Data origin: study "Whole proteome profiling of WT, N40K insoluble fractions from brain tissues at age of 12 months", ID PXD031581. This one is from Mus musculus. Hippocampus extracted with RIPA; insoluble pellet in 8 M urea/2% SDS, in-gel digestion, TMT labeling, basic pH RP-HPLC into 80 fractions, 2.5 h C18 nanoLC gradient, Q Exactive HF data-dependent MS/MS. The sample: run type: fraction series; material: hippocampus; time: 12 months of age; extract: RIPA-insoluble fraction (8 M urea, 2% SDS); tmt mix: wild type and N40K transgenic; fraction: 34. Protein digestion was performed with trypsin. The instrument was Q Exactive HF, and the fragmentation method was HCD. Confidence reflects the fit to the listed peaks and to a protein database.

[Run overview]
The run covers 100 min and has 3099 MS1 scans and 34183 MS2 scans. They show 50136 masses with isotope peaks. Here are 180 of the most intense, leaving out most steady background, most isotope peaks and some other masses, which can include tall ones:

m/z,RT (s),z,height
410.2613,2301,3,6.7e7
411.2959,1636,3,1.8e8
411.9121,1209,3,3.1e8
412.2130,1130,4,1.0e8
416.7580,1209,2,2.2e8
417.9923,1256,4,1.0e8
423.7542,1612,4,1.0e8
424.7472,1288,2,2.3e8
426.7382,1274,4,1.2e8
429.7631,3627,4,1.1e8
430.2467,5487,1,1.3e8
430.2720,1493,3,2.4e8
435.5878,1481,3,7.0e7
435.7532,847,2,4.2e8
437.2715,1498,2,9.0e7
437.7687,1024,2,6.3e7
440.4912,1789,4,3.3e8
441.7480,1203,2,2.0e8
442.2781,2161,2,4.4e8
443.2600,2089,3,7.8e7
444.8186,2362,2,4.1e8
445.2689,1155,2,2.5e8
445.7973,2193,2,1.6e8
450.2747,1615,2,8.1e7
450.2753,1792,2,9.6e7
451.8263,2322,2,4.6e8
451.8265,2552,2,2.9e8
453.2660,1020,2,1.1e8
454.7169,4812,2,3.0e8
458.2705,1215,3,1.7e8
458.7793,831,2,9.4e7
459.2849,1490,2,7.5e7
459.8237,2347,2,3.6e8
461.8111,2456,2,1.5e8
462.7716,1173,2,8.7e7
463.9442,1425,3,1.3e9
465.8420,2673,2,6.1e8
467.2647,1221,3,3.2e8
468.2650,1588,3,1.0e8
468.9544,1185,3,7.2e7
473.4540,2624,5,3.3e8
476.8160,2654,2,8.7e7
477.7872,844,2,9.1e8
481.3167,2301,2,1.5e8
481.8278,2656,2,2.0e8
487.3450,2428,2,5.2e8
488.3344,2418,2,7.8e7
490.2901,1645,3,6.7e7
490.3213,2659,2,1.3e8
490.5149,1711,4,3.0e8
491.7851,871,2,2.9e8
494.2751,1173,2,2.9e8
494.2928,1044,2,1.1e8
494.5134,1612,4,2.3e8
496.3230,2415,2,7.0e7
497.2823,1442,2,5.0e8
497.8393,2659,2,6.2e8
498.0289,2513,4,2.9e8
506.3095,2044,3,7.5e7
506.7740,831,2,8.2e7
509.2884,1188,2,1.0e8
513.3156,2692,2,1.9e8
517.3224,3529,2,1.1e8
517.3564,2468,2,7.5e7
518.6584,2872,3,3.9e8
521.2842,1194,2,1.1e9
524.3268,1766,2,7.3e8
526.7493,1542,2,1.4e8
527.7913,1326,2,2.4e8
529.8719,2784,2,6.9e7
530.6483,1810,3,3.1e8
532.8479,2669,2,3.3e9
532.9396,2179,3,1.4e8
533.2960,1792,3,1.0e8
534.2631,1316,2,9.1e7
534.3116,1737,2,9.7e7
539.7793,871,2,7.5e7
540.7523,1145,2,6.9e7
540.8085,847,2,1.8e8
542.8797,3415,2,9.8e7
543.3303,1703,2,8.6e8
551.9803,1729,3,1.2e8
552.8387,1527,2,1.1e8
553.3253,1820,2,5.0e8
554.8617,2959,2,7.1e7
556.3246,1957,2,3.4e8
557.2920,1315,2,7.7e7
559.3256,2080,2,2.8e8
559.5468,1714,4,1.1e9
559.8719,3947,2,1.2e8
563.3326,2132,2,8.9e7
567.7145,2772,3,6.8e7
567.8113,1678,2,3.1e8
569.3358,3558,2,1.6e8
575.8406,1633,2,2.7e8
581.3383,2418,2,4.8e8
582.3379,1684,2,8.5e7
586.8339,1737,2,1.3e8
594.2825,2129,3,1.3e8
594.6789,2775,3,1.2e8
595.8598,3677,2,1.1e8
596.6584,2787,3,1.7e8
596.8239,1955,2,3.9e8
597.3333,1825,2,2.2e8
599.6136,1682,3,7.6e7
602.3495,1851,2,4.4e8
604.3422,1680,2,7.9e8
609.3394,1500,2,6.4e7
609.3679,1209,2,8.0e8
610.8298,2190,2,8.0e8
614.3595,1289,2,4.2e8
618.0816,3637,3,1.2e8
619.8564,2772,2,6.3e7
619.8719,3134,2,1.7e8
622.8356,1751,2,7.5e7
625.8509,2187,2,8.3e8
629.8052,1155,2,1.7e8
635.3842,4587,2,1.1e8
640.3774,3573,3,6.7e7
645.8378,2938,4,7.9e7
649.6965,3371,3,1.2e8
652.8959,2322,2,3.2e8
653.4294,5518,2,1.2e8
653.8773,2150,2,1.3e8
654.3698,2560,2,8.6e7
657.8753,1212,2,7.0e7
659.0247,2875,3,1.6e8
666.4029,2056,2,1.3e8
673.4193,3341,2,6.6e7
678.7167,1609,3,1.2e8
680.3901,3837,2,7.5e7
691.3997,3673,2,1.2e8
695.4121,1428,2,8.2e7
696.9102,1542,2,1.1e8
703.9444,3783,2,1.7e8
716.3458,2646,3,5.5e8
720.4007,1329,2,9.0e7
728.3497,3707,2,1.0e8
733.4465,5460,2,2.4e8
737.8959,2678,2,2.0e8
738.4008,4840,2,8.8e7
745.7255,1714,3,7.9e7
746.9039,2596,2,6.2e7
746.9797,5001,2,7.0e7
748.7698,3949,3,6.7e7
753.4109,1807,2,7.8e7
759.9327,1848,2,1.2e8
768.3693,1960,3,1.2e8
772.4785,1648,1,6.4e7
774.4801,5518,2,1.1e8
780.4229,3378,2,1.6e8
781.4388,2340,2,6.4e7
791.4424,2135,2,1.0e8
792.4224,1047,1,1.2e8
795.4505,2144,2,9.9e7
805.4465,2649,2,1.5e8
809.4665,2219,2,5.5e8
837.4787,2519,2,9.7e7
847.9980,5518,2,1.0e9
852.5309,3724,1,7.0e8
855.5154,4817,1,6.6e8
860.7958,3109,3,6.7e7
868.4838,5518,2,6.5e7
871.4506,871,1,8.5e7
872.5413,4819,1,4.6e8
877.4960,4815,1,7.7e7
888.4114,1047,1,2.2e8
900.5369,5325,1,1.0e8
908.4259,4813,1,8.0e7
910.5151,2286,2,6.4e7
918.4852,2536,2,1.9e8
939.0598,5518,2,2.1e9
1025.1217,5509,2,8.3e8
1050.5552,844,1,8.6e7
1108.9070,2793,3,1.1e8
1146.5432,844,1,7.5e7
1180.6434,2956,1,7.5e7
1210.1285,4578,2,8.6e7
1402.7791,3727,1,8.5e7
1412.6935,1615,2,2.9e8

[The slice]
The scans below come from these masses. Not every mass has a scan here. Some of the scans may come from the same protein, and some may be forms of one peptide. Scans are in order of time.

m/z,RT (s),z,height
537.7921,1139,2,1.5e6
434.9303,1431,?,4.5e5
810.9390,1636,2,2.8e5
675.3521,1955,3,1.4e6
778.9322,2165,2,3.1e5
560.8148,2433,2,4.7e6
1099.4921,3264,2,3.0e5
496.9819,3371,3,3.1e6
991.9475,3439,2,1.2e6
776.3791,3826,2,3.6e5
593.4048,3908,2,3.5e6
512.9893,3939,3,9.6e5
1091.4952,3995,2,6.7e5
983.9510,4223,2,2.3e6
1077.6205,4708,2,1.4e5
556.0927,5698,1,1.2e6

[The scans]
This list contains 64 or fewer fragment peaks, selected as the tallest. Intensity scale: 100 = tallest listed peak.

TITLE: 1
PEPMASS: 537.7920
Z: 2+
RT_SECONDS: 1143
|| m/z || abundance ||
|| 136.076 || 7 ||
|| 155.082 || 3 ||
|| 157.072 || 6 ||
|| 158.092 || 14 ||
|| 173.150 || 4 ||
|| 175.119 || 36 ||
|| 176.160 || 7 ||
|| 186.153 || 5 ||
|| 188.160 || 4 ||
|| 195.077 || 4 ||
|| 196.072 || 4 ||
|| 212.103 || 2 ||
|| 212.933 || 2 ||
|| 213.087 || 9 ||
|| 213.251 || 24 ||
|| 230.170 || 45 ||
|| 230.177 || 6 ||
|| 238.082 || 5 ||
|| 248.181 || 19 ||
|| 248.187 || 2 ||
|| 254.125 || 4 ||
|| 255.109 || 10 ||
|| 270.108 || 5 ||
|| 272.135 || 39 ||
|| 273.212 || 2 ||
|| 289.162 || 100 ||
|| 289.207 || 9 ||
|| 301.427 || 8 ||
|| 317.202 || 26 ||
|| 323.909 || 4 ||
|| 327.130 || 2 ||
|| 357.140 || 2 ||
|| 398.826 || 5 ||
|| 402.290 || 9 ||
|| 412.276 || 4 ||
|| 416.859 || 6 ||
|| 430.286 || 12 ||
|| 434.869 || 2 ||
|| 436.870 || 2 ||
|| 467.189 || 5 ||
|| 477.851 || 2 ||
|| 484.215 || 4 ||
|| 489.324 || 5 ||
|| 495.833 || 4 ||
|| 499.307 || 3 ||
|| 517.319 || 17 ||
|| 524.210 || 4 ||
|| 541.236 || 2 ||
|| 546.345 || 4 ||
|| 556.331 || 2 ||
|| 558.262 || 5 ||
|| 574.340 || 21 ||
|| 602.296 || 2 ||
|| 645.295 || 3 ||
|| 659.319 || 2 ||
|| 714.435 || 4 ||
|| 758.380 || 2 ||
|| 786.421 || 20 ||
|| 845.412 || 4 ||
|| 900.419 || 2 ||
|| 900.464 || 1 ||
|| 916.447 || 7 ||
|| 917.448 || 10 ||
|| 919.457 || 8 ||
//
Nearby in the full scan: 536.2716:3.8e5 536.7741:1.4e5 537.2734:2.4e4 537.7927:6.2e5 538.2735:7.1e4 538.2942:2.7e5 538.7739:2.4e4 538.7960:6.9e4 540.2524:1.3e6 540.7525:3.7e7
First choice: [+229.1629]-SLSGPDNR [0.99]
Source protein: RNA-binding protein EWS (Ewsr1, Q61545)
Interpreted peaks: 289.162 = y2; 230.170 = intact tag; 272.135 = y2-NH3; 175.119 = y1; 317.202 = b1; 574.340 = b4; 786.421 = b6; 517.319 = b3; 158.092 = y1-NH3; 430.286 = b2; 213.087 = internal-PD; 402.290 = a2; 289.207 = a1; 270.108 = internal-GPD; 558.262 = y5; 489.324 = a3; 484.215 = y4-NH3; 412.276 = b2-H2O; 546.345 = a4; 499.307 = b3-H2O; 645.295 = y6; 155.082 = internal-GP; 327.130 = internal-PDN; 758.380 = y7; 556.331 = b4-H2O; 541.236 = y5-NH3; 357.140 = internal-SGPD; 900.464 = b7

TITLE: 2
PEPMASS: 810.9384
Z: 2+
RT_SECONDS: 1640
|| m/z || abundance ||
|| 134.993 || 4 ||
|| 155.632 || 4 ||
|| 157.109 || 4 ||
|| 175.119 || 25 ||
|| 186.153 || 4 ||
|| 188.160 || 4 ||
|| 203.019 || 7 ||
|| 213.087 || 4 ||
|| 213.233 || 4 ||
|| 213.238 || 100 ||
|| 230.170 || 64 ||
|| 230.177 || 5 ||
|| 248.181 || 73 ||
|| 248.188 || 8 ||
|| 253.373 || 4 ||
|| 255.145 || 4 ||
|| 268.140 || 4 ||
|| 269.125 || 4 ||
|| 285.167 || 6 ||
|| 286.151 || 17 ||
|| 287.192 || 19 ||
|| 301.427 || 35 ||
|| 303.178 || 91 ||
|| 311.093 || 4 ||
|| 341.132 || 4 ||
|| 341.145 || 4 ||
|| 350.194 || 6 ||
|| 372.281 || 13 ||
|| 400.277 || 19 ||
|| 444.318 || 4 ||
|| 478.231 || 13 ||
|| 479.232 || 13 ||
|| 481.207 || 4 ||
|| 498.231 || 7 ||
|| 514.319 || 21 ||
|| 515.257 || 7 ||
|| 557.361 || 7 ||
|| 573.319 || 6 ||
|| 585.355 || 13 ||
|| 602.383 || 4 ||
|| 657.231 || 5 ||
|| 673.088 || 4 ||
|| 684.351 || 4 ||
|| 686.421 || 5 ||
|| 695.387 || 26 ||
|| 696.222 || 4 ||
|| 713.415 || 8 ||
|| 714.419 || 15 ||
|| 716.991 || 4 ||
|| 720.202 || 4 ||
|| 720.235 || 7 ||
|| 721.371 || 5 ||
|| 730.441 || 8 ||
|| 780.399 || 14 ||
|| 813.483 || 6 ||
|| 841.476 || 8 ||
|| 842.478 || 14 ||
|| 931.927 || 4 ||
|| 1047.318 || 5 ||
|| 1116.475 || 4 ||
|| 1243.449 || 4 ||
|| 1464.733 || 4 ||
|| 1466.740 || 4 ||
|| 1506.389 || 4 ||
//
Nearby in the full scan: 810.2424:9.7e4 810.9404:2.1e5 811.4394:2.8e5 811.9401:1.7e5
First choice: [+229.1629]-GLNAQQPPAPDQR [0.99]
Source protein: Pseudouridylate synthase TRUB2, mitochondrial (Trub2, Q91WG3)
Interpreted peaks: 303.178 = y2; 230.170 = intact tag; 175.119 = y1; 514.319 = b3; 400.277 = b2; 287.192 = b1; 286.151 = y2-NH3; 780.399 = y7; 478.231 = internal-PPAPD; 372.281 = a2; 585.355 = b4; 841.476 = b6; 713.415 = b5; 557.361 = a4; 515.257 = y4; 498.231 = y4-NH3; 813.483 = a6; 285.167 = y2-H2O; 341.145 = internal-PDQ; 157.109 = y1-H2O

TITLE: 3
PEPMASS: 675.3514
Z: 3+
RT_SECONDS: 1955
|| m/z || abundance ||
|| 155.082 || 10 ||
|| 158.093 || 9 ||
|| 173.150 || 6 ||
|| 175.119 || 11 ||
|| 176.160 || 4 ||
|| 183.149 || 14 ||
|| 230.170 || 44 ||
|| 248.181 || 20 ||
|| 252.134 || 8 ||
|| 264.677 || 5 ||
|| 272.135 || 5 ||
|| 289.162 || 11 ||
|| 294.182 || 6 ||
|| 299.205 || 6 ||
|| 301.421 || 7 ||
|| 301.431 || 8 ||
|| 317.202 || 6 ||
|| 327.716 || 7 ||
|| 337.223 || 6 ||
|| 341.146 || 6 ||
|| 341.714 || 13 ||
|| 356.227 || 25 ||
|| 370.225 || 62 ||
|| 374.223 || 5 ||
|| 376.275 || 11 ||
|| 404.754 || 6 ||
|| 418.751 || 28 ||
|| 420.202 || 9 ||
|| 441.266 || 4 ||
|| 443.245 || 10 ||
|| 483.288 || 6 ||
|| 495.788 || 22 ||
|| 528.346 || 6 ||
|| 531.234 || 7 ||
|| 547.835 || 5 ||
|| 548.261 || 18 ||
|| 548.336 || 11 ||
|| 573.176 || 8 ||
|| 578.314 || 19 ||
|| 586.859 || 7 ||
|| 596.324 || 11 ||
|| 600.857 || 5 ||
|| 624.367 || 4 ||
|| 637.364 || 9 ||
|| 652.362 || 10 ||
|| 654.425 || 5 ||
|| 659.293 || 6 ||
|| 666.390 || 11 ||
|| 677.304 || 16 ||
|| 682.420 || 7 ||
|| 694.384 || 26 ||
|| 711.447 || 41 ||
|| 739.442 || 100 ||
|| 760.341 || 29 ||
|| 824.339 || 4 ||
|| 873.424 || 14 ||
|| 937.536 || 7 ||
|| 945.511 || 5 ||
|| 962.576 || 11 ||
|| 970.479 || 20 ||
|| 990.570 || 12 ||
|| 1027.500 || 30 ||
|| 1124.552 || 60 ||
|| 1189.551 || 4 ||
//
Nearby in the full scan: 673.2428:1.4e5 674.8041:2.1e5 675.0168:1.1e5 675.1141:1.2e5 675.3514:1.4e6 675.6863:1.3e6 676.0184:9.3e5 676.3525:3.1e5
First choice: [+229.1629]-R[+28.0313]GGPGGPPGPLM[+15.9949]EQMGGR [0.85]
Source protein: RNA-binding protein EWS (Ewsr1, Q61545)
Interpreted peaks: 739.442 = b6; 370.225 = b6 2+; 1124.552 = y11-CH4SO; 230.170 = intact tag; 711.447 = a6; 1027.500 = y10-CH4SO; 760.341 = y7-CH4SO; 418.751 = b7 2+; 495.788 = b9 2+; 970.479 = y9-CH4SO; 548.261 = y5; 677.304 = y6; 873.424 = y8-CH4SO; 341.714 = b5 2+; 990.570 = b9; 962.576 = a9; 289.162 = y3; 175.119 = y1; 420.202 = y4; 158.093 = y1-NH3; 252.134 = internal-GPP; 682.420 = b5; 531.234 = y5-NH3; 528.346 = b3; 659.293 = y6-H2O; 272.135 = y3-NH3; 600.857 = b11 2+; 654.425 = a5; 264.677 = b3 2+; 824.339 = y7

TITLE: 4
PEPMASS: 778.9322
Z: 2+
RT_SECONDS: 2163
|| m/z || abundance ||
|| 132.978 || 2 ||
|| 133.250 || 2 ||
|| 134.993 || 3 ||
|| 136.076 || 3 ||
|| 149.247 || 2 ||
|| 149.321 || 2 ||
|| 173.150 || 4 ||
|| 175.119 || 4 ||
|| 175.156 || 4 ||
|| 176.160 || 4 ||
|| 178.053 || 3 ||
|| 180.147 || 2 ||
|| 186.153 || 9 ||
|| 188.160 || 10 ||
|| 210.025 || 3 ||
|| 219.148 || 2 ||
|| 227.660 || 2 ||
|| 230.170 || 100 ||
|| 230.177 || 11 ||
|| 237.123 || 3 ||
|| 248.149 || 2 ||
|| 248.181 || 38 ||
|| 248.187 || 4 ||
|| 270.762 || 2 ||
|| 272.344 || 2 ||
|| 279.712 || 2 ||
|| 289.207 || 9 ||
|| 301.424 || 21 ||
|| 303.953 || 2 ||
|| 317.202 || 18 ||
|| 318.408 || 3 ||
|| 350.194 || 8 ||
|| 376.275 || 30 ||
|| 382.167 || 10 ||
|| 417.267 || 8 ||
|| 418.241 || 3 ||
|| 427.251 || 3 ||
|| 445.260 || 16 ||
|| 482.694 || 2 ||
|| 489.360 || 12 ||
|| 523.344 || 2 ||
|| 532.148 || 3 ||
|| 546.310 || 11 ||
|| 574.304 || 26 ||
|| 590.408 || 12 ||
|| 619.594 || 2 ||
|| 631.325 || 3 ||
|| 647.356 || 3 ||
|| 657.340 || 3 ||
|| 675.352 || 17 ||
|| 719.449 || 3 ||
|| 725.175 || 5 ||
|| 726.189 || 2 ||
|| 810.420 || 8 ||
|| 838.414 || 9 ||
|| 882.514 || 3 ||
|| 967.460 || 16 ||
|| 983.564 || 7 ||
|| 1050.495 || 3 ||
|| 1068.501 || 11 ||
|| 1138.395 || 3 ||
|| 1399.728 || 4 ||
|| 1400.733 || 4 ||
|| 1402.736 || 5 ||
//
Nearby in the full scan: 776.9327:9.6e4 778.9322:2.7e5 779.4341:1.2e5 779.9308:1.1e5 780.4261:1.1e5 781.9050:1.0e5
First choice: [+229.1629]-SQETYETLK[+229.1629] [0.99]
Source protein: High affinity immunoglobulin epsilon receptor subunit gamma (Fcer1g, P20491)
Interpreted peaks: 230.170 = intact tag; 376.275 = y1; 574.304 = b3; 317.202 = b1; 675.352 = b4; 967.460 = b6; 445.260 = b2; 489.360 = y2; 590.408 = y3; 546.310 = a3; 1068.501 = b7; 838.414 = b5; 289.207 = a1; 810.420 = a5; 417.267 = a2; 983.564 = y6; 1050.495 = b7-H2O; 882.514 = y5; 647.356 = a4; 719.449 = y4; 427.251 = b2-H2O; 136.076 = immonium Y; 657.340 = b4-H2O

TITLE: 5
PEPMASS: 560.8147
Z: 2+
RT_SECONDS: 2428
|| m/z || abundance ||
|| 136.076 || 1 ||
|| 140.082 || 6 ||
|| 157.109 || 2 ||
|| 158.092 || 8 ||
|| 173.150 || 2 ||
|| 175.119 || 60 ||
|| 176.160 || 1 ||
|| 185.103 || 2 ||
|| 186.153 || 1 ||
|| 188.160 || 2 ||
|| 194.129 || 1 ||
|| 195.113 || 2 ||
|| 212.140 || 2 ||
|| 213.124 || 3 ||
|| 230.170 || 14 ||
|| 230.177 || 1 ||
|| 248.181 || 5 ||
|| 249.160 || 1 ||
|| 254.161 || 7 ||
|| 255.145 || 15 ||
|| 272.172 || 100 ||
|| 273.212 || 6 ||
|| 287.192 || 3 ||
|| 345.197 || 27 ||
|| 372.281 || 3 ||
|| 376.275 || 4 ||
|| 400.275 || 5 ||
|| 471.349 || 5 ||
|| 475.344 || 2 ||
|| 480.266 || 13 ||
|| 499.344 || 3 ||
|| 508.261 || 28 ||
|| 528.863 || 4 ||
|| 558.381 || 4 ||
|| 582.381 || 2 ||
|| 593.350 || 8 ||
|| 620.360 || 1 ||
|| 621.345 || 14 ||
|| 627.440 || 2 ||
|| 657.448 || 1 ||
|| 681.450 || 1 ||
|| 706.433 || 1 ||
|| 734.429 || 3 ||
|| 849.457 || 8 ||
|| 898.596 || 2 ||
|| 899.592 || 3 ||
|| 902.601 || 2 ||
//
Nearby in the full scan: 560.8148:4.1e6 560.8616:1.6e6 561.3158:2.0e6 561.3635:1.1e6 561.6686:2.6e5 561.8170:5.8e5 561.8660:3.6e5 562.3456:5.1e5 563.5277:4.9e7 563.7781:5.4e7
First choice: [+229.1629]-DYIIDPR [0.99]
Source protein: Neuronal cell adhesion molecule (Nrcam, Q810U4)
Interpreted peaks: 272.172 = y2; 175.119 = y1; 508.261 = b2; 345.197 = b1; 255.145 = y2-NH3; 621.345 = b3; 230.170 = intact tag; 480.266 = a2; 849.457 = b5; 158.092 = y1-NH3; 593.350 = a3; 254.161 = y2-H2O; 734.429 = b4; 157.109 = y1-H2O; 136.076 = immonium Y; 706.433 = a4

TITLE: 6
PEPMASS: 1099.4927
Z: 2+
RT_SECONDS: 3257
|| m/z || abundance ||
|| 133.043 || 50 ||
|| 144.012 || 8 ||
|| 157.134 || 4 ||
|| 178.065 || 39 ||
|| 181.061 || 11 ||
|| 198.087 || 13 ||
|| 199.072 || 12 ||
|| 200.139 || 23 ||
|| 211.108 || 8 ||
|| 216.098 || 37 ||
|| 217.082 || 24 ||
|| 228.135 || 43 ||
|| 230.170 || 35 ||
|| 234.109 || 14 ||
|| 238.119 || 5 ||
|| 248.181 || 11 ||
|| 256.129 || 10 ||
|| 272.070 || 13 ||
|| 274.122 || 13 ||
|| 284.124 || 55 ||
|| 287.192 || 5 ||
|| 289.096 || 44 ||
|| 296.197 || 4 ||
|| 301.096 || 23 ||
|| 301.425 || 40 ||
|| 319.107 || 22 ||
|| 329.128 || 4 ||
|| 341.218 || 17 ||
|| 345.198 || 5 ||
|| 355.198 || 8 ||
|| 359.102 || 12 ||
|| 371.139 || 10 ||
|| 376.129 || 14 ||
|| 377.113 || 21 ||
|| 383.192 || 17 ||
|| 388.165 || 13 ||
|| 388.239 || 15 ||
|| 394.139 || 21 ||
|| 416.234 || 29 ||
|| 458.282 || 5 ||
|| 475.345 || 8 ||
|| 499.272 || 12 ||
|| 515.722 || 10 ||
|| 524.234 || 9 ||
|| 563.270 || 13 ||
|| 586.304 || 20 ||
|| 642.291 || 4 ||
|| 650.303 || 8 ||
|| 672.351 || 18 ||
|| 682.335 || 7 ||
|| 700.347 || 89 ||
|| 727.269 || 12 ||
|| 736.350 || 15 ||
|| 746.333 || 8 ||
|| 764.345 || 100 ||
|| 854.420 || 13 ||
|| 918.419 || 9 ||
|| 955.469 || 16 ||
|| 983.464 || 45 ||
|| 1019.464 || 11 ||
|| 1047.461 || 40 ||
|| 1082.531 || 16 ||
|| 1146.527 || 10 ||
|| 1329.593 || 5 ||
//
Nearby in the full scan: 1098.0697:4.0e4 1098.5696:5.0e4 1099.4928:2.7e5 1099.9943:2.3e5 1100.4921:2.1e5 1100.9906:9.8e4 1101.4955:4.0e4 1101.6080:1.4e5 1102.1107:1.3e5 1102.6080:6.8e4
First choice: [+229.1629]-GEM[+15.9949]SNPGEVC[+57.0215]SALNLC[+57.0215]QS [0.99]
Source protein: Prosaposin (Psap, Q61207)
Interpreted peaks: 764.345 = b5; 700.347 = b5-CH4SO; 284.124 = internal-PGE; 133.043 = immonium C(cam); 983.464 = b8-CH4SO; 1047.461 = b8; 216.098 = y2-H2O; 230.170 = intact tag; 416.234 = b2; 217.082 = y2-NH3; 301.096 = internal-C[+57.0215]SA-H2O; 319.107 = internal-C[+57.0215]SA; 394.139 = y3; 377.113 = y3-NH3; 586.304 = b4-CH4SO; 341.218 = internal-LNL; 383.192 = internal-PGEV; 1082.531 = b9-CH4SO; 388.239 = a2; 736.350 = a5; 376.129 = y3-H2O; 234.109 = y2; 388.165 = internal-NLC[+57.0215]; 854.420 = b7-CH4SO; 563.270 = b3; 499.272 = b3-CH4SO; 1019.464 = a8; 1146.527 = b9; 918.419 = b7; 746.333 = b5-H2O; 650.303 = b4; 287.192 = b1; 1329.593 = b11-CH4SO

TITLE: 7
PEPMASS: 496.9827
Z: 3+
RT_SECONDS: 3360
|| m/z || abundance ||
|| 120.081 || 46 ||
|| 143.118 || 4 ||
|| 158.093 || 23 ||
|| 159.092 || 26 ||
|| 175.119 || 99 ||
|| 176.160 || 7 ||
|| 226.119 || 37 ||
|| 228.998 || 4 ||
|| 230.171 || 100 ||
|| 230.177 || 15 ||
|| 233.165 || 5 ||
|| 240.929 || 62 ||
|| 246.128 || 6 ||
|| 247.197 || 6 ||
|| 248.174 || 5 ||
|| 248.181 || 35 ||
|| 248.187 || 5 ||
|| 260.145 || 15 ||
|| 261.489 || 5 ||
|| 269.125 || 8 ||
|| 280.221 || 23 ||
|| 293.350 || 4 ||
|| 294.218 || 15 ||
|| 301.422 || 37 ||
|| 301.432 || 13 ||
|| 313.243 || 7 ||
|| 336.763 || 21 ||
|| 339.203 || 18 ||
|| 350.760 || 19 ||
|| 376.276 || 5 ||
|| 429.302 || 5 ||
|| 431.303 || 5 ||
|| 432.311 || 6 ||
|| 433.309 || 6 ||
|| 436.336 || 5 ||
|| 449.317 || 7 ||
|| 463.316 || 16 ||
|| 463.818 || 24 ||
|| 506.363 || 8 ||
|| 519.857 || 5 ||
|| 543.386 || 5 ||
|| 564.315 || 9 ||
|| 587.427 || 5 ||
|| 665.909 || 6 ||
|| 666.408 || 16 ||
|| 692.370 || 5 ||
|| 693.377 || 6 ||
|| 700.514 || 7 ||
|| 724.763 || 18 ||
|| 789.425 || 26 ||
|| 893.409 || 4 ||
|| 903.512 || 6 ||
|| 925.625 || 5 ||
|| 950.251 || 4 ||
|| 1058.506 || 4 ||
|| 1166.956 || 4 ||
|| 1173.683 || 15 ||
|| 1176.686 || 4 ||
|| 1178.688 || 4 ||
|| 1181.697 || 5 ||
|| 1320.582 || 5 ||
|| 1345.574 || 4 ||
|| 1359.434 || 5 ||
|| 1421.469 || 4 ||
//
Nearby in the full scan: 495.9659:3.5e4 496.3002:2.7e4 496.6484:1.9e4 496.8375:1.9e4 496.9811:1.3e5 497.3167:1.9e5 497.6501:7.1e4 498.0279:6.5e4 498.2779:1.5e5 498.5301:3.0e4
First choice: [+229.1629]-K[+229.1629]LPQLFER [0.99]
Source protein: Adenylate cyclase type 9 (Adcy9, P51830)
Interpreted peaks: 230.171 = intact tag; 175.119 = y1; 120.081 = immonium F; 226.119 = y3 2+; 789.425 = y6; 158.093 = y1-NH3; 350.760 = b2 2+; 339.203 = internal-LPQ; 463.316 = b4 2+; 294.218 = b1 2+; 564.315 = y4; 700.514 = b2; 519.857 = b5 2+; 692.370 = y5; 925.625 = b4; 587.427 = b1

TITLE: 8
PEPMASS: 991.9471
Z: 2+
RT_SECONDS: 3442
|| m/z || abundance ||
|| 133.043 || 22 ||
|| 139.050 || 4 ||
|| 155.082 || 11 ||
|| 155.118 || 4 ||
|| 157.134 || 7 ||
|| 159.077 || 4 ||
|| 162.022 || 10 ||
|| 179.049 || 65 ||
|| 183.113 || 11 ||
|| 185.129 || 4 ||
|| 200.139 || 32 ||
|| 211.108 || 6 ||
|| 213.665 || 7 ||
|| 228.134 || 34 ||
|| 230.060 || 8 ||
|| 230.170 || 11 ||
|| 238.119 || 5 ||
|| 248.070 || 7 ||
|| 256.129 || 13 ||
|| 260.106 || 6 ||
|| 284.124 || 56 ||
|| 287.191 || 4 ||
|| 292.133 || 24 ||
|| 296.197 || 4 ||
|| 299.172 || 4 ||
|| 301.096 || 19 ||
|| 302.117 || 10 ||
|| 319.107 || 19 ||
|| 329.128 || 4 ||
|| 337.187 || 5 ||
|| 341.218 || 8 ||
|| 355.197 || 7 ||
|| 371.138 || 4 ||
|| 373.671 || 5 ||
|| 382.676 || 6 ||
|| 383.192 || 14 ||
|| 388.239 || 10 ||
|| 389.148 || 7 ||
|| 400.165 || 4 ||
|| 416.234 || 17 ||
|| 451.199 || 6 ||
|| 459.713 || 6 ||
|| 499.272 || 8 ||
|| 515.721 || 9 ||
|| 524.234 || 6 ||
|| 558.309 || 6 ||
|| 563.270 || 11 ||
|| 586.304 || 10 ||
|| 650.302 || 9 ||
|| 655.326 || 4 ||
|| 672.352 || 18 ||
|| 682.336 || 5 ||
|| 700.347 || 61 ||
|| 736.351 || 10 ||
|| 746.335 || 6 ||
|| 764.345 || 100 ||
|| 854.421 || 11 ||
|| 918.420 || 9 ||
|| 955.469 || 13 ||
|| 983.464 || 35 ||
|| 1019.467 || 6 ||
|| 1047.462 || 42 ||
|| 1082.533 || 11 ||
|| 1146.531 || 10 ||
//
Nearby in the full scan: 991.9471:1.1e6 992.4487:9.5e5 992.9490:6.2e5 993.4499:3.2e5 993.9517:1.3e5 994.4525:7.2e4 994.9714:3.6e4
Relative to scan 6, the neutral mass is about 215.09 Da lighter. Shared peaks include that scan's b1, b2, b3, b4, b5, b7, b8 and b9. Moved by the same mass: scan 6's y3 to 179.049 (y1 here).
First choice: [+229.1629]-GEM[+15.9949]SNPGEVC[+57.0215]SALNLC[+57.0215] [0.99]
Source protein: Prosaposin (Psap, Q61207)
Interpreted peaks: 764.345 = b5; 179.049 = y1; 700.347 = b5-CH4SO; 284.124 = internal-PGE; 1047.462 = b8; 983.464 = b8-CH4SO; 292.133 = y2; 133.043 = immonium C(cam); 301.096 = internal-C[+57.0215]SA-H2O; 319.107 = internal-C[+57.0215]SA; 416.234 = b2; 383.192 = internal-PGEV; 230.170 = intact tag; 563.270 = b3; 1082.533 = b9-CH4SO; 854.421 = b7-CH4SO; 586.304 = b4-CH4SO; 736.351 = a5; 1146.531 = b9; 388.239 = a2; 650.302 = b4; 918.420 = b7; 499.272 = b3-CH4SO; 341.218 = internal-LNL; 389.148 = y3-NH3; 746.335 = b5-H2O; 1019.467 = a8; 287.191 = b1; 299.172 = internal-ALN

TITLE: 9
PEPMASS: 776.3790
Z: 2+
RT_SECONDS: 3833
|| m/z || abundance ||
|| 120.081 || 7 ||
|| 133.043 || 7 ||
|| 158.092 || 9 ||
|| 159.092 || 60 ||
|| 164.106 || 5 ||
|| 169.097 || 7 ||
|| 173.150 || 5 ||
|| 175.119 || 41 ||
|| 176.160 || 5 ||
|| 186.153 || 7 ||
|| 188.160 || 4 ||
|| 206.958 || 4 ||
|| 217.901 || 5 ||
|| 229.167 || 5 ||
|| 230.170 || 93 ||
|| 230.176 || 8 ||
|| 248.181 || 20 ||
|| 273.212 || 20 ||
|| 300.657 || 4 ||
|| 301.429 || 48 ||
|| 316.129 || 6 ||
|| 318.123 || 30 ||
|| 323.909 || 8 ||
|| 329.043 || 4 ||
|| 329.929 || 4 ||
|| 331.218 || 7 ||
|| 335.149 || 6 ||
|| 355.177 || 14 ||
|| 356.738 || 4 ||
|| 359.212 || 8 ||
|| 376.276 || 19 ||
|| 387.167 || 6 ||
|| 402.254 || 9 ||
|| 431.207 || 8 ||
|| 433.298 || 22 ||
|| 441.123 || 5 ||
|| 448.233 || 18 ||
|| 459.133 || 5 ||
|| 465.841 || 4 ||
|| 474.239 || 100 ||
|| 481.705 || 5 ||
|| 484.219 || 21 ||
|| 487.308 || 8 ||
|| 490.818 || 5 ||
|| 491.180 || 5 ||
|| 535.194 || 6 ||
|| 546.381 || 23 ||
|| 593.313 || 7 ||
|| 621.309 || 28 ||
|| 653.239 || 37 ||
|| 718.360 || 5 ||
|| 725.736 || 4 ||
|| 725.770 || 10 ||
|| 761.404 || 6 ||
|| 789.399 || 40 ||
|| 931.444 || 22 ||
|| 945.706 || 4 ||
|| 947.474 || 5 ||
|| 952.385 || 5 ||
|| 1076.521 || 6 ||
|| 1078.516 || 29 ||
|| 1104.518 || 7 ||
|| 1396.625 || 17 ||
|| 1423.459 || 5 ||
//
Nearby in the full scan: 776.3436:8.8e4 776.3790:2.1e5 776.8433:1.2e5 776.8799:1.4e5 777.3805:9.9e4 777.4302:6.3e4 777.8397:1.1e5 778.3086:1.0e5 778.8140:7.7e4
First choice: [+229.1629]-EDFPAWEIC[+57.0215]R [0.99]
Source protein: Stabilizer of axonemal microtubules 2 (Saxo2, Q8BQB6)
Interpreted peaks: 474.239 = b2; 230.170 = intact tag; 159.092 = immonium W; 175.119 = y1; 789.399 = b5; 318.123 = y2-NH3; 1078.516 = y8; 621.309 = b3; 931.444 = y7; 484.219 = internal-PAWE; 448.233 = y3; 355.177 = internal-PAW; 158.092 = y1-NH3; 359.212 = b1; 431.207 = y3-NH3; 331.218 = a1; 120.081 = immonium F; 593.313 = a3; 1104.518 = b7; 169.097 = internal-PA; 133.043 = immonium C(cam); 387.167 = internal-AWE; 316.129 = internal-WE; 761.404 = a5; 335.149 = y2; 1076.521 = a7; 718.360 = b4

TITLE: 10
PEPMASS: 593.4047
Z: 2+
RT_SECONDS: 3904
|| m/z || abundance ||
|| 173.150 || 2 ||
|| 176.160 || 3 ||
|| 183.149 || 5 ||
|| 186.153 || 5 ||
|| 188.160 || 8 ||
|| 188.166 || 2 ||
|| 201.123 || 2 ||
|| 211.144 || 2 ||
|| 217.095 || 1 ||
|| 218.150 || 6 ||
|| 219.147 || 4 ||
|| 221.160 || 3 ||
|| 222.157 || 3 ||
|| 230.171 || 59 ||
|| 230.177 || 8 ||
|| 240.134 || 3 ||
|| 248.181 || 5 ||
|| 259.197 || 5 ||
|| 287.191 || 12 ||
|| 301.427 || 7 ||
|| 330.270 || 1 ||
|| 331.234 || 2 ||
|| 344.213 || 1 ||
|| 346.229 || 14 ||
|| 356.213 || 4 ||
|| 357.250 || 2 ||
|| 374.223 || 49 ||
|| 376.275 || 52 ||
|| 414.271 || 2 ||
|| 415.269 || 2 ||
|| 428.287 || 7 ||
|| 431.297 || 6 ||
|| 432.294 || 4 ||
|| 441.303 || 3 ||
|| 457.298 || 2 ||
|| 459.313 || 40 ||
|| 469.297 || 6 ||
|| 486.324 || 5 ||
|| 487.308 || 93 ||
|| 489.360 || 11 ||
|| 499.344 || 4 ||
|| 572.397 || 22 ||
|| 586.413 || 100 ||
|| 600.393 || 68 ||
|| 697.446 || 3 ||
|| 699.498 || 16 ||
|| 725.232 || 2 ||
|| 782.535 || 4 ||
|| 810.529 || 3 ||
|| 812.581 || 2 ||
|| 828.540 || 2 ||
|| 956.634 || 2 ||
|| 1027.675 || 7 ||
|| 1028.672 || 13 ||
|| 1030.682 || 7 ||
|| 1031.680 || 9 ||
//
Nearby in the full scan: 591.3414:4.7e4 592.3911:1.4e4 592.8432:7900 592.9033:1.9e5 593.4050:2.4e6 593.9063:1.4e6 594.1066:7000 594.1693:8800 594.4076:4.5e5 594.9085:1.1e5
First choice: [+229.1629]-GSLLPLK[+229.1629] [0.99]
Source protein: Tight junction protein 1 (Tjp1, A0A0U1RPB2)
Interpreted peaks: 586.413 = y3; 487.308 = b3; 600.393 = b4; 230.171 = intact tag; 376.275 = y1; 374.223 = b2; 459.313 = a3; 572.397 = a4; 699.498 = y4; 346.229 = a2; 287.191 = b1; 489.360 = y2; 469.297 = b3-H2O; 259.197 = a1; 183.149 = internal-LP-CO; 782.535 = a6; 356.213 = b2-H2O; 697.446 = b5; 810.529 = b6; 441.303 = y6-H2O 2+; 812.581 = y5; 211.144 = internal-LP; 201.123 = internal-SL

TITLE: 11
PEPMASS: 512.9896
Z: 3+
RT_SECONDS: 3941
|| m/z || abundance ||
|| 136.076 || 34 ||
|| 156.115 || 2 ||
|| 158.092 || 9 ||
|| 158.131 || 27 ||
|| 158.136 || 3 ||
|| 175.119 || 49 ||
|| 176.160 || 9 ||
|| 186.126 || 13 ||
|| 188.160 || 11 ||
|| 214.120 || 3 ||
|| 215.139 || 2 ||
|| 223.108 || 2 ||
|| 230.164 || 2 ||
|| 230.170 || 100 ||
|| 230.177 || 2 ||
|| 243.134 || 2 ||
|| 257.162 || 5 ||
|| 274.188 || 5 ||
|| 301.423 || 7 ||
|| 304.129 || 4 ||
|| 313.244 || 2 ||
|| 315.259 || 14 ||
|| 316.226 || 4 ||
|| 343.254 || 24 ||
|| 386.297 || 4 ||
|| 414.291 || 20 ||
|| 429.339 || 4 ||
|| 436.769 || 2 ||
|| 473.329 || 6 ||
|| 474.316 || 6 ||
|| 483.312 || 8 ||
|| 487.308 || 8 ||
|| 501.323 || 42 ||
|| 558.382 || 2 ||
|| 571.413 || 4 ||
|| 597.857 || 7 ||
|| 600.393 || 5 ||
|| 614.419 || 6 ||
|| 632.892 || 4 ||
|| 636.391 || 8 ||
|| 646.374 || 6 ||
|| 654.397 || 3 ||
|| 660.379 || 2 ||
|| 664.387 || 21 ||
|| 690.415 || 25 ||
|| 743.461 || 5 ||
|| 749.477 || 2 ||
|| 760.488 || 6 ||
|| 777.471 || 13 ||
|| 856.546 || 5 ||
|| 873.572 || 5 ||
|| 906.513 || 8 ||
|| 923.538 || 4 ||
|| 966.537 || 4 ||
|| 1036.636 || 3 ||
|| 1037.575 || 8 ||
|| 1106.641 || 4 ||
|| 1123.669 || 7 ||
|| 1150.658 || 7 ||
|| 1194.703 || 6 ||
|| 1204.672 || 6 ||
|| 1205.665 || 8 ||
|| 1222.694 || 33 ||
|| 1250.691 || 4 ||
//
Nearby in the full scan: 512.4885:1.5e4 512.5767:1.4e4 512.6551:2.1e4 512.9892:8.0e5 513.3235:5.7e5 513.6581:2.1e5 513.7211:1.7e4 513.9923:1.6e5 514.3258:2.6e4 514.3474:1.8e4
First choice: [+229.1629]-LASYLEK[+229.1629]VR [0.99]
Interpreted peaks: 230.170 = intact tag; 175.119 = y1; 501.323 = b3; 136.076 = immonium Y; 343.254 = b1; 664.387 = b4; 414.291 = b2; 315.259 = a1; 777.471 = b5; 158.092 = y1-NH3; 487.308 = internal-EK[+229.1629]; 483.312 = b3-H2O; 636.391 = a4; 906.513 = b6; 1123.669 = y7; 597.857 = y8 2+; 614.419 = y3-NH3; 1194.703 = y8; 646.374 = b4-H2O; 760.488 = y4; 473.329 = a3; 743.461 = y4-NH3; 873.572 = y5; 600.393 = internal-LEK[+229.1629]; 274.188 = y2; 257.162 = y2-NH3; 856.546 = y5-NH3; 386.297 = a2; 1106.641 = y7-NH3; 316.226 = y3 2+; 1036.636 = y6; 749.477 = a5; 215.139 = internal-LE-CO; 243.134 = internal-LE

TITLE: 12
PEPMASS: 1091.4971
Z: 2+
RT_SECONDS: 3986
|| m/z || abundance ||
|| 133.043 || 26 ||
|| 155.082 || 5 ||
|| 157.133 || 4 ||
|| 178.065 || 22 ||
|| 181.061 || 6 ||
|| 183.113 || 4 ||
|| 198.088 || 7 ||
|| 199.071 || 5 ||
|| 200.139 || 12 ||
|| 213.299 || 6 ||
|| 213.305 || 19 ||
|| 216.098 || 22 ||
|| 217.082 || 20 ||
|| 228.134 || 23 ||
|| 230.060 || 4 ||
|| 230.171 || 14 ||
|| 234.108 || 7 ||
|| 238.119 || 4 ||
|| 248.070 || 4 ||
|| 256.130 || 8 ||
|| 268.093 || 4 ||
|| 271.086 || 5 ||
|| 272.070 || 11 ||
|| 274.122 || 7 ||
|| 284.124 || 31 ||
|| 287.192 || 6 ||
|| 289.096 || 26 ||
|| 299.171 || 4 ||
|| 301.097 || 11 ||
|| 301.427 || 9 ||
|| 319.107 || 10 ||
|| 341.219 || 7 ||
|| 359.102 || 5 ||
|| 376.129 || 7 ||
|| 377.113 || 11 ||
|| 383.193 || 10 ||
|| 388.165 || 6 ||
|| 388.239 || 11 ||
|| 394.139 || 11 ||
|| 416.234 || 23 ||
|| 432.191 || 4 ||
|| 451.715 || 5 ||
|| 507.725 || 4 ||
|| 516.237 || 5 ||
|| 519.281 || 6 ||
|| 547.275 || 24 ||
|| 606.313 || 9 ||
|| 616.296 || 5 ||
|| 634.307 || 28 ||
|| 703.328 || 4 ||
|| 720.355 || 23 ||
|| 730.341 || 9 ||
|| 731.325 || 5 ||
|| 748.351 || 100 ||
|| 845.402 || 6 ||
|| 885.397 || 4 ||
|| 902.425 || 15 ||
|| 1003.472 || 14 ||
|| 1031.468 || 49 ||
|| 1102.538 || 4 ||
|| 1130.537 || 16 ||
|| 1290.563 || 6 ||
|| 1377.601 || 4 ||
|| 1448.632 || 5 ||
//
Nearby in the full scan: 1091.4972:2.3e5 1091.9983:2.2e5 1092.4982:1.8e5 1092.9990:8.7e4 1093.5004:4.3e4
Relative to scan 6, this peptide measures about 15.99 Da lighter. Shared peaks include scan 6's b1, b2, y2 and y3. Moved by the same mass: that scan's b3 to 547.275, b4 to 634.307, b5 to 748.351, b7 to 902.425, b8 to 1031.468.
First choice: [+229.1629]-GEMSNPGEVC[+57.0215]SALNLC[+57.0215]QS [0.99]
Source protein: Prosaposin (Psap, Q61207)
Interpreted peaks: 748.351 = b5; 1031.468 = b8; 284.124 = internal-PGE; 634.307 = b4; 289.096 = internal-C[+57.0215]Q; 133.043 = immonium C(cam); 547.275 = b3; 720.355 = a5; 416.234 = b2; 228.134 = internal-LN; 216.098 = y2-H2O; 217.082 = y2-NH3; 1130.537 = b9; 902.425 = b7; 1003.472 = a8; 230.171 = intact tag; 200.139 = internal-LN-CO; 377.113 = y3-NH3; 301.097 = internal-C[+57.0215]SA-H2O; 394.139 = y3; 388.239 = a2; 319.107 = internal-C[+57.0215]SA; 383.193 = internal-PGEV; 606.313 = a4; 730.341 = b5-H2O; 234.108 = y2; 341.219 = internal-LNL; 274.122 = internal-LC[+57.0215]; 376.129 = y3-H2O; 845.402 = b6; 1290.563 = b10; 519.281 = a3; 287.192 = b1; 388.165 = internal-NLC[+57.0215]; 155.082 = internal-PG; 616.296 = b4-H2O; 731.325 = b5-NH3; 1448.632 = b12; 230.060 = internal-C[+57.0215]S-H2O; 432.191 = internal-C[+57.0215]SAL; 885.397 = b7-NH3; 248.070 = internal-C[+57.0215]S; 1377.601 = b11; 299.171 = internal-ALN; 1102.538 = a9

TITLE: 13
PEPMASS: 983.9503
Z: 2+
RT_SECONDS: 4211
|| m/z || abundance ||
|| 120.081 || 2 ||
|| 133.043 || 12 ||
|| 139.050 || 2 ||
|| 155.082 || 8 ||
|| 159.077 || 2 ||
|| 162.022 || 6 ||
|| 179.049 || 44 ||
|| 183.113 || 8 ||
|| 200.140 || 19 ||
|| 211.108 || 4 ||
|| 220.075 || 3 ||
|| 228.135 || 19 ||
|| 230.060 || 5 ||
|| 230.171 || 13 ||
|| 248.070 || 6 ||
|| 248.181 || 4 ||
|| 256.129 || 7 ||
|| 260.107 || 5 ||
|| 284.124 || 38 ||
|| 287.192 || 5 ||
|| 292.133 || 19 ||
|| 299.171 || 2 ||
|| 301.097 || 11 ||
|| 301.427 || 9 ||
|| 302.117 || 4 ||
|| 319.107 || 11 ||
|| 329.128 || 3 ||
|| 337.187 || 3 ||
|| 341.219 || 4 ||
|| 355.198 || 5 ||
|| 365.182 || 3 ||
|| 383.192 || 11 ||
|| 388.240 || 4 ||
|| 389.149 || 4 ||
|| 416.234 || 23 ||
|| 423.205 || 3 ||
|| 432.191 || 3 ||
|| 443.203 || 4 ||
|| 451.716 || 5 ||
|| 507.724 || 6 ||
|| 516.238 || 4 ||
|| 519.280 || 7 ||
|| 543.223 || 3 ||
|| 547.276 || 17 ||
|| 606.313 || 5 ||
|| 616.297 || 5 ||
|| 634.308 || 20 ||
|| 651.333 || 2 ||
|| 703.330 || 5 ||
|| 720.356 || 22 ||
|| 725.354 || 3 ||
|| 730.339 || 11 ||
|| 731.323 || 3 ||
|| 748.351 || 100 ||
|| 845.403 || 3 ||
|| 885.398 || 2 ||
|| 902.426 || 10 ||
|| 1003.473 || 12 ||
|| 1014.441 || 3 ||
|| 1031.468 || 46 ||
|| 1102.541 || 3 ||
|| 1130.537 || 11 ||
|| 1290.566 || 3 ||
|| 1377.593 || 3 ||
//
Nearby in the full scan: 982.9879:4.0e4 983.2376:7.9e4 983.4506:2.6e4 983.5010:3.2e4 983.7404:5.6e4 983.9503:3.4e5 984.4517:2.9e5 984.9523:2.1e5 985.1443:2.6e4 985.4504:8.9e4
Relative to scan 8, the neutral mass is about 15.99 Da lighter. Recurring here: that scan's b1, b2, y1 and y2. Moved by the same mass: scan 8's b3 to 547.276, b4 to 634.308, b5 to 748.351, b7 to 902.426, b8 to 1031.468.
First choice: [+229.1629]-GEMSNPGEVC[+57.0215]SALNLC[+57.0215] [0.99]
Source protein: Prosaposin (Psap, Q61207)
Interpreted peaks: 748.351 = b5; 1031.468 = b8; 179.049 = y1; 284.124 = internal-PGE; 416.234 = b2; 720.356 = a5; 634.308 = b4; 228.135 = internal-LN; 200.140 = internal-LN-CO; 292.133 = y2; 547.276 = b3; 230.171 = intact tag; 1003.473 = a8; 133.043 = immonium C(cam); 301.097 = internal-C[+57.0215]SA-H2O; 383.192 = internal-PGEV; 319.107 = internal-C[+57.0215]SA; 1130.537 = b9; 730.339 = b5-H2O; 902.426 = b7; 155.082 = internal-PG; 519.280 = a3; 248.070 = internal-C[+57.0215]S; 230.060 = internal-C[+57.0215]S-H2O; 616.297 = b4-H2O; 606.313 = a4; 287.192 = b1; 260.107 = internal-VC[+57.0215]; 341.219 = internal-LNL; 388.240 = a2; 389.149 = y3-NH3; 731.323 = b5-NH3; 845.403 = b6; 1014.441 = b8-NH3; 1377.593 = b11; 1290.566 = b10; 1102.541 = a9; 432.191 = internal-C[+57.0215]SAL; 220.075 = internal-C[+57.0215]S-CO; 543.223 = internal-PGEVC[+57.0215]; 159.077 = internal-SA; 299.171 = internal-ALN; 885.398 = b7-NH3

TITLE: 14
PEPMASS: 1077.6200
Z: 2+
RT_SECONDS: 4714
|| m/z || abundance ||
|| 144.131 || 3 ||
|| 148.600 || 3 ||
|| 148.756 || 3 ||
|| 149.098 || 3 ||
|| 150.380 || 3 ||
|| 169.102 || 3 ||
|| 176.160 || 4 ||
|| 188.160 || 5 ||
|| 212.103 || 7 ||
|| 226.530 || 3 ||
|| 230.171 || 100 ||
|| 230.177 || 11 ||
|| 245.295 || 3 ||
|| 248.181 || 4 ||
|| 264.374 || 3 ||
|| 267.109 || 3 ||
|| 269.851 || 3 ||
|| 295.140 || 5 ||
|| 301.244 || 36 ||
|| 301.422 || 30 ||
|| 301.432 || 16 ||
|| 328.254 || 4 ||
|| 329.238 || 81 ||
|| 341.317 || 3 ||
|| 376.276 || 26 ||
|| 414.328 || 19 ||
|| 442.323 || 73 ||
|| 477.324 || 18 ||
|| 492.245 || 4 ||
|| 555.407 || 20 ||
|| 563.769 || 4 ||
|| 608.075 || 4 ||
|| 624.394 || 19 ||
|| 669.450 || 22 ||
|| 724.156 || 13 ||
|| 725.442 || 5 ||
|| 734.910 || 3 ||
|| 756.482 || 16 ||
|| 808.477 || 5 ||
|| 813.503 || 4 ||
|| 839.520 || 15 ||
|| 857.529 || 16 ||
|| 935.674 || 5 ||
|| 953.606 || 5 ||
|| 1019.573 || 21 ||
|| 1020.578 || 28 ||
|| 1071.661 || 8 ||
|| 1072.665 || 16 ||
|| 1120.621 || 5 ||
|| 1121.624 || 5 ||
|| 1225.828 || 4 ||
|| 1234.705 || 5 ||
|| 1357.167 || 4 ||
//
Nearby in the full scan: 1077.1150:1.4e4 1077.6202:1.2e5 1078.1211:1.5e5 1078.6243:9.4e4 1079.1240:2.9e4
First choice: [+229.1629]-VIINSTITPNM[+15.9949]TFTK[+229.1629] [0.99]
Source protein: Homer protein homolog 2 (Homer2, Q9QWW1)
Interpreted peaks: 230.171 = intact tag; 329.238 = b1; 442.323 = b2; 301.244 = a1; 376.276 = y1; 669.450 = b4; 1019.573 = y7-CH4SO; 555.407 = b3; 414.328 = a2; 624.394 = y3; 477.324 = y2; 756.482 = b5; 857.529 = b6; 839.520 = b6-H2O; 1071.661 = b8; 212.103 = internal-PN; 725.442 = y4; 1121.624 = y8-CH4SO isotope; 808.477 = y5-CH4SO; 1120.621 = y8-CH4SO

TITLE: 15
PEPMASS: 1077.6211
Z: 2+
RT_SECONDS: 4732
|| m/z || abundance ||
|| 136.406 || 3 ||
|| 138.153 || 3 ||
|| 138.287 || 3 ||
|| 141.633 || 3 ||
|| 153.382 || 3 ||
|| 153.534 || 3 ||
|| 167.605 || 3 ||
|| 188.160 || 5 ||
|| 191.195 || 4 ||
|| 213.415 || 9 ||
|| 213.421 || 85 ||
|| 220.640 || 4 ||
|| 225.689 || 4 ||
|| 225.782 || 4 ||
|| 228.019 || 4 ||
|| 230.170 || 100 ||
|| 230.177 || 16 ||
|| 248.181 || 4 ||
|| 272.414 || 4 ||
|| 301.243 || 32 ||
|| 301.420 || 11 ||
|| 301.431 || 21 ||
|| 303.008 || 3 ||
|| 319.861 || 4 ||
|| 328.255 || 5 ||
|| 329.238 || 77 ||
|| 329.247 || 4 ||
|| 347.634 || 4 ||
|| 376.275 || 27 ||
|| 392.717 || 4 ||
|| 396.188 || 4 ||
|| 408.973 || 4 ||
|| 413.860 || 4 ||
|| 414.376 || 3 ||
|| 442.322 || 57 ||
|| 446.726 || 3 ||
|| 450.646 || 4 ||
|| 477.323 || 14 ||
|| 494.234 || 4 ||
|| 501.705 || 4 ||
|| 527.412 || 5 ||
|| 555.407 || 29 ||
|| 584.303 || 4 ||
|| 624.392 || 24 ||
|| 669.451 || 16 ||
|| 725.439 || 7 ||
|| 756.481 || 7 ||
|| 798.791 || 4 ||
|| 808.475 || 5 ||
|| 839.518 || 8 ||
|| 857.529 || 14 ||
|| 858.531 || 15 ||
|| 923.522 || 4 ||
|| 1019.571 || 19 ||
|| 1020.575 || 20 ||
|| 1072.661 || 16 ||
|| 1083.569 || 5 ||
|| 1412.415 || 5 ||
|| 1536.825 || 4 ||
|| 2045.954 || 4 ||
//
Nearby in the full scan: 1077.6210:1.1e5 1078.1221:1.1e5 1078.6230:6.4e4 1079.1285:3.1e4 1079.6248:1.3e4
Same precursor as scan 14 and at about the same time. Shared peaks include that scan's b3, b4, b5, b6, y1, y2, y3 and y4.
First choice: [+229.1629]-VIINSTITPNM[+15.9949]TFTK[+229.1629] [0.99]
Source protein: Homer protein homolog 2 (Homer2, Q9QWW1)
Interpreted peaks: 230.170 = intact tag; 329.238 = b1; 442.322 = b2; 301.243 = a1; 555.407 = b3; 376.275 = y1; 624.392 = y3; 1020.575 = y7-CH4SO isotope; 1019.571 = y7-CH4SO; 669.451 = b4; 858.531 = b6 isotope; 477.323 = y2; 857.529 = b6; 839.518 = b6-H2O; 725.439 = y4; 756.481 = b5; 808.475 = y5-CH4SO; 1083.569 = y7; 527.412 = a3; 584.303 = y8-NH3 2+

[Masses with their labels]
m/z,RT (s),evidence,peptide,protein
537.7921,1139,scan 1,[+229.1629]-SLSGPDNR,Ewsr1
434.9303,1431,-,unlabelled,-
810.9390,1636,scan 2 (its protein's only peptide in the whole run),[+229.1629]-GLNAQQPPAPDQR,Trub2 (rests on one peptide)
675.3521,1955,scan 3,[+229.1629]-R[+28.0313]GGPGGPPGPLM[+15.9949]EQMGGR,Ewsr1
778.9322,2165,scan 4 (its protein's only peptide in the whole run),[+229.1629]-SQETYETLK[+229.1629],Fcer1g (rests on one peptide)
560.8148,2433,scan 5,[+229.1629]-DYIIDPR,Nrcam
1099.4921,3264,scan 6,[+229.1629]-GEM[+15.9949]SNPGEVC[+57.0215]SALNLC[+57.0215]QS,Psap
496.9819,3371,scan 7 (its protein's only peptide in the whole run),[+229.1629]-K[+229.1629]LPQLFER,Adcy9 (rests on one peptide)
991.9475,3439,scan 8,[+229.1629]-GEM[+15.9949]SNPGEVC[+57.0215]SALNLC[+57.0215],Psap
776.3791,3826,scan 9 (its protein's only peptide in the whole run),[+229.1629]-EDFPAWEIC[+57.0215]R,Saxo2 (rests on one peptide)
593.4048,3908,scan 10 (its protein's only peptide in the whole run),[+229.1629]-GSLLPLK[+229.1629],Tjp1 (rests on one peptide)
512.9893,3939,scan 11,[+229.1629]-LASYLEK[+229.1629]VR,-
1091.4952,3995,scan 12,[+229.1629]-GEMSNPGEVC[+57.0215]SALNLC[+57.0215]QS,Psap
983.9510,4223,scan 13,[+229.1629]-GEMSNPGEVC[+57.0215]SALNLC[+57.0215],Psap
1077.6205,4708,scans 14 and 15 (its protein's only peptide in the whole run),[+229.1629]-VIINSTITPNM[+15.9949]TFTK[+229.1629],Homer2 (rests on one peptide)
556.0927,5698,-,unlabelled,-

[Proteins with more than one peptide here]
- Scans 1 and 3: 2 peptides of RNA-binding protein EWS (Ewsr1, Q61545). These scans cover residues 293-300 and 614-631 of its 655 residues.
- Scans 6, 8, 12 and 13: 2 peptides of Prosaposin (Psap, Q61207). These scans cover residues 123-140 of its 557 residues.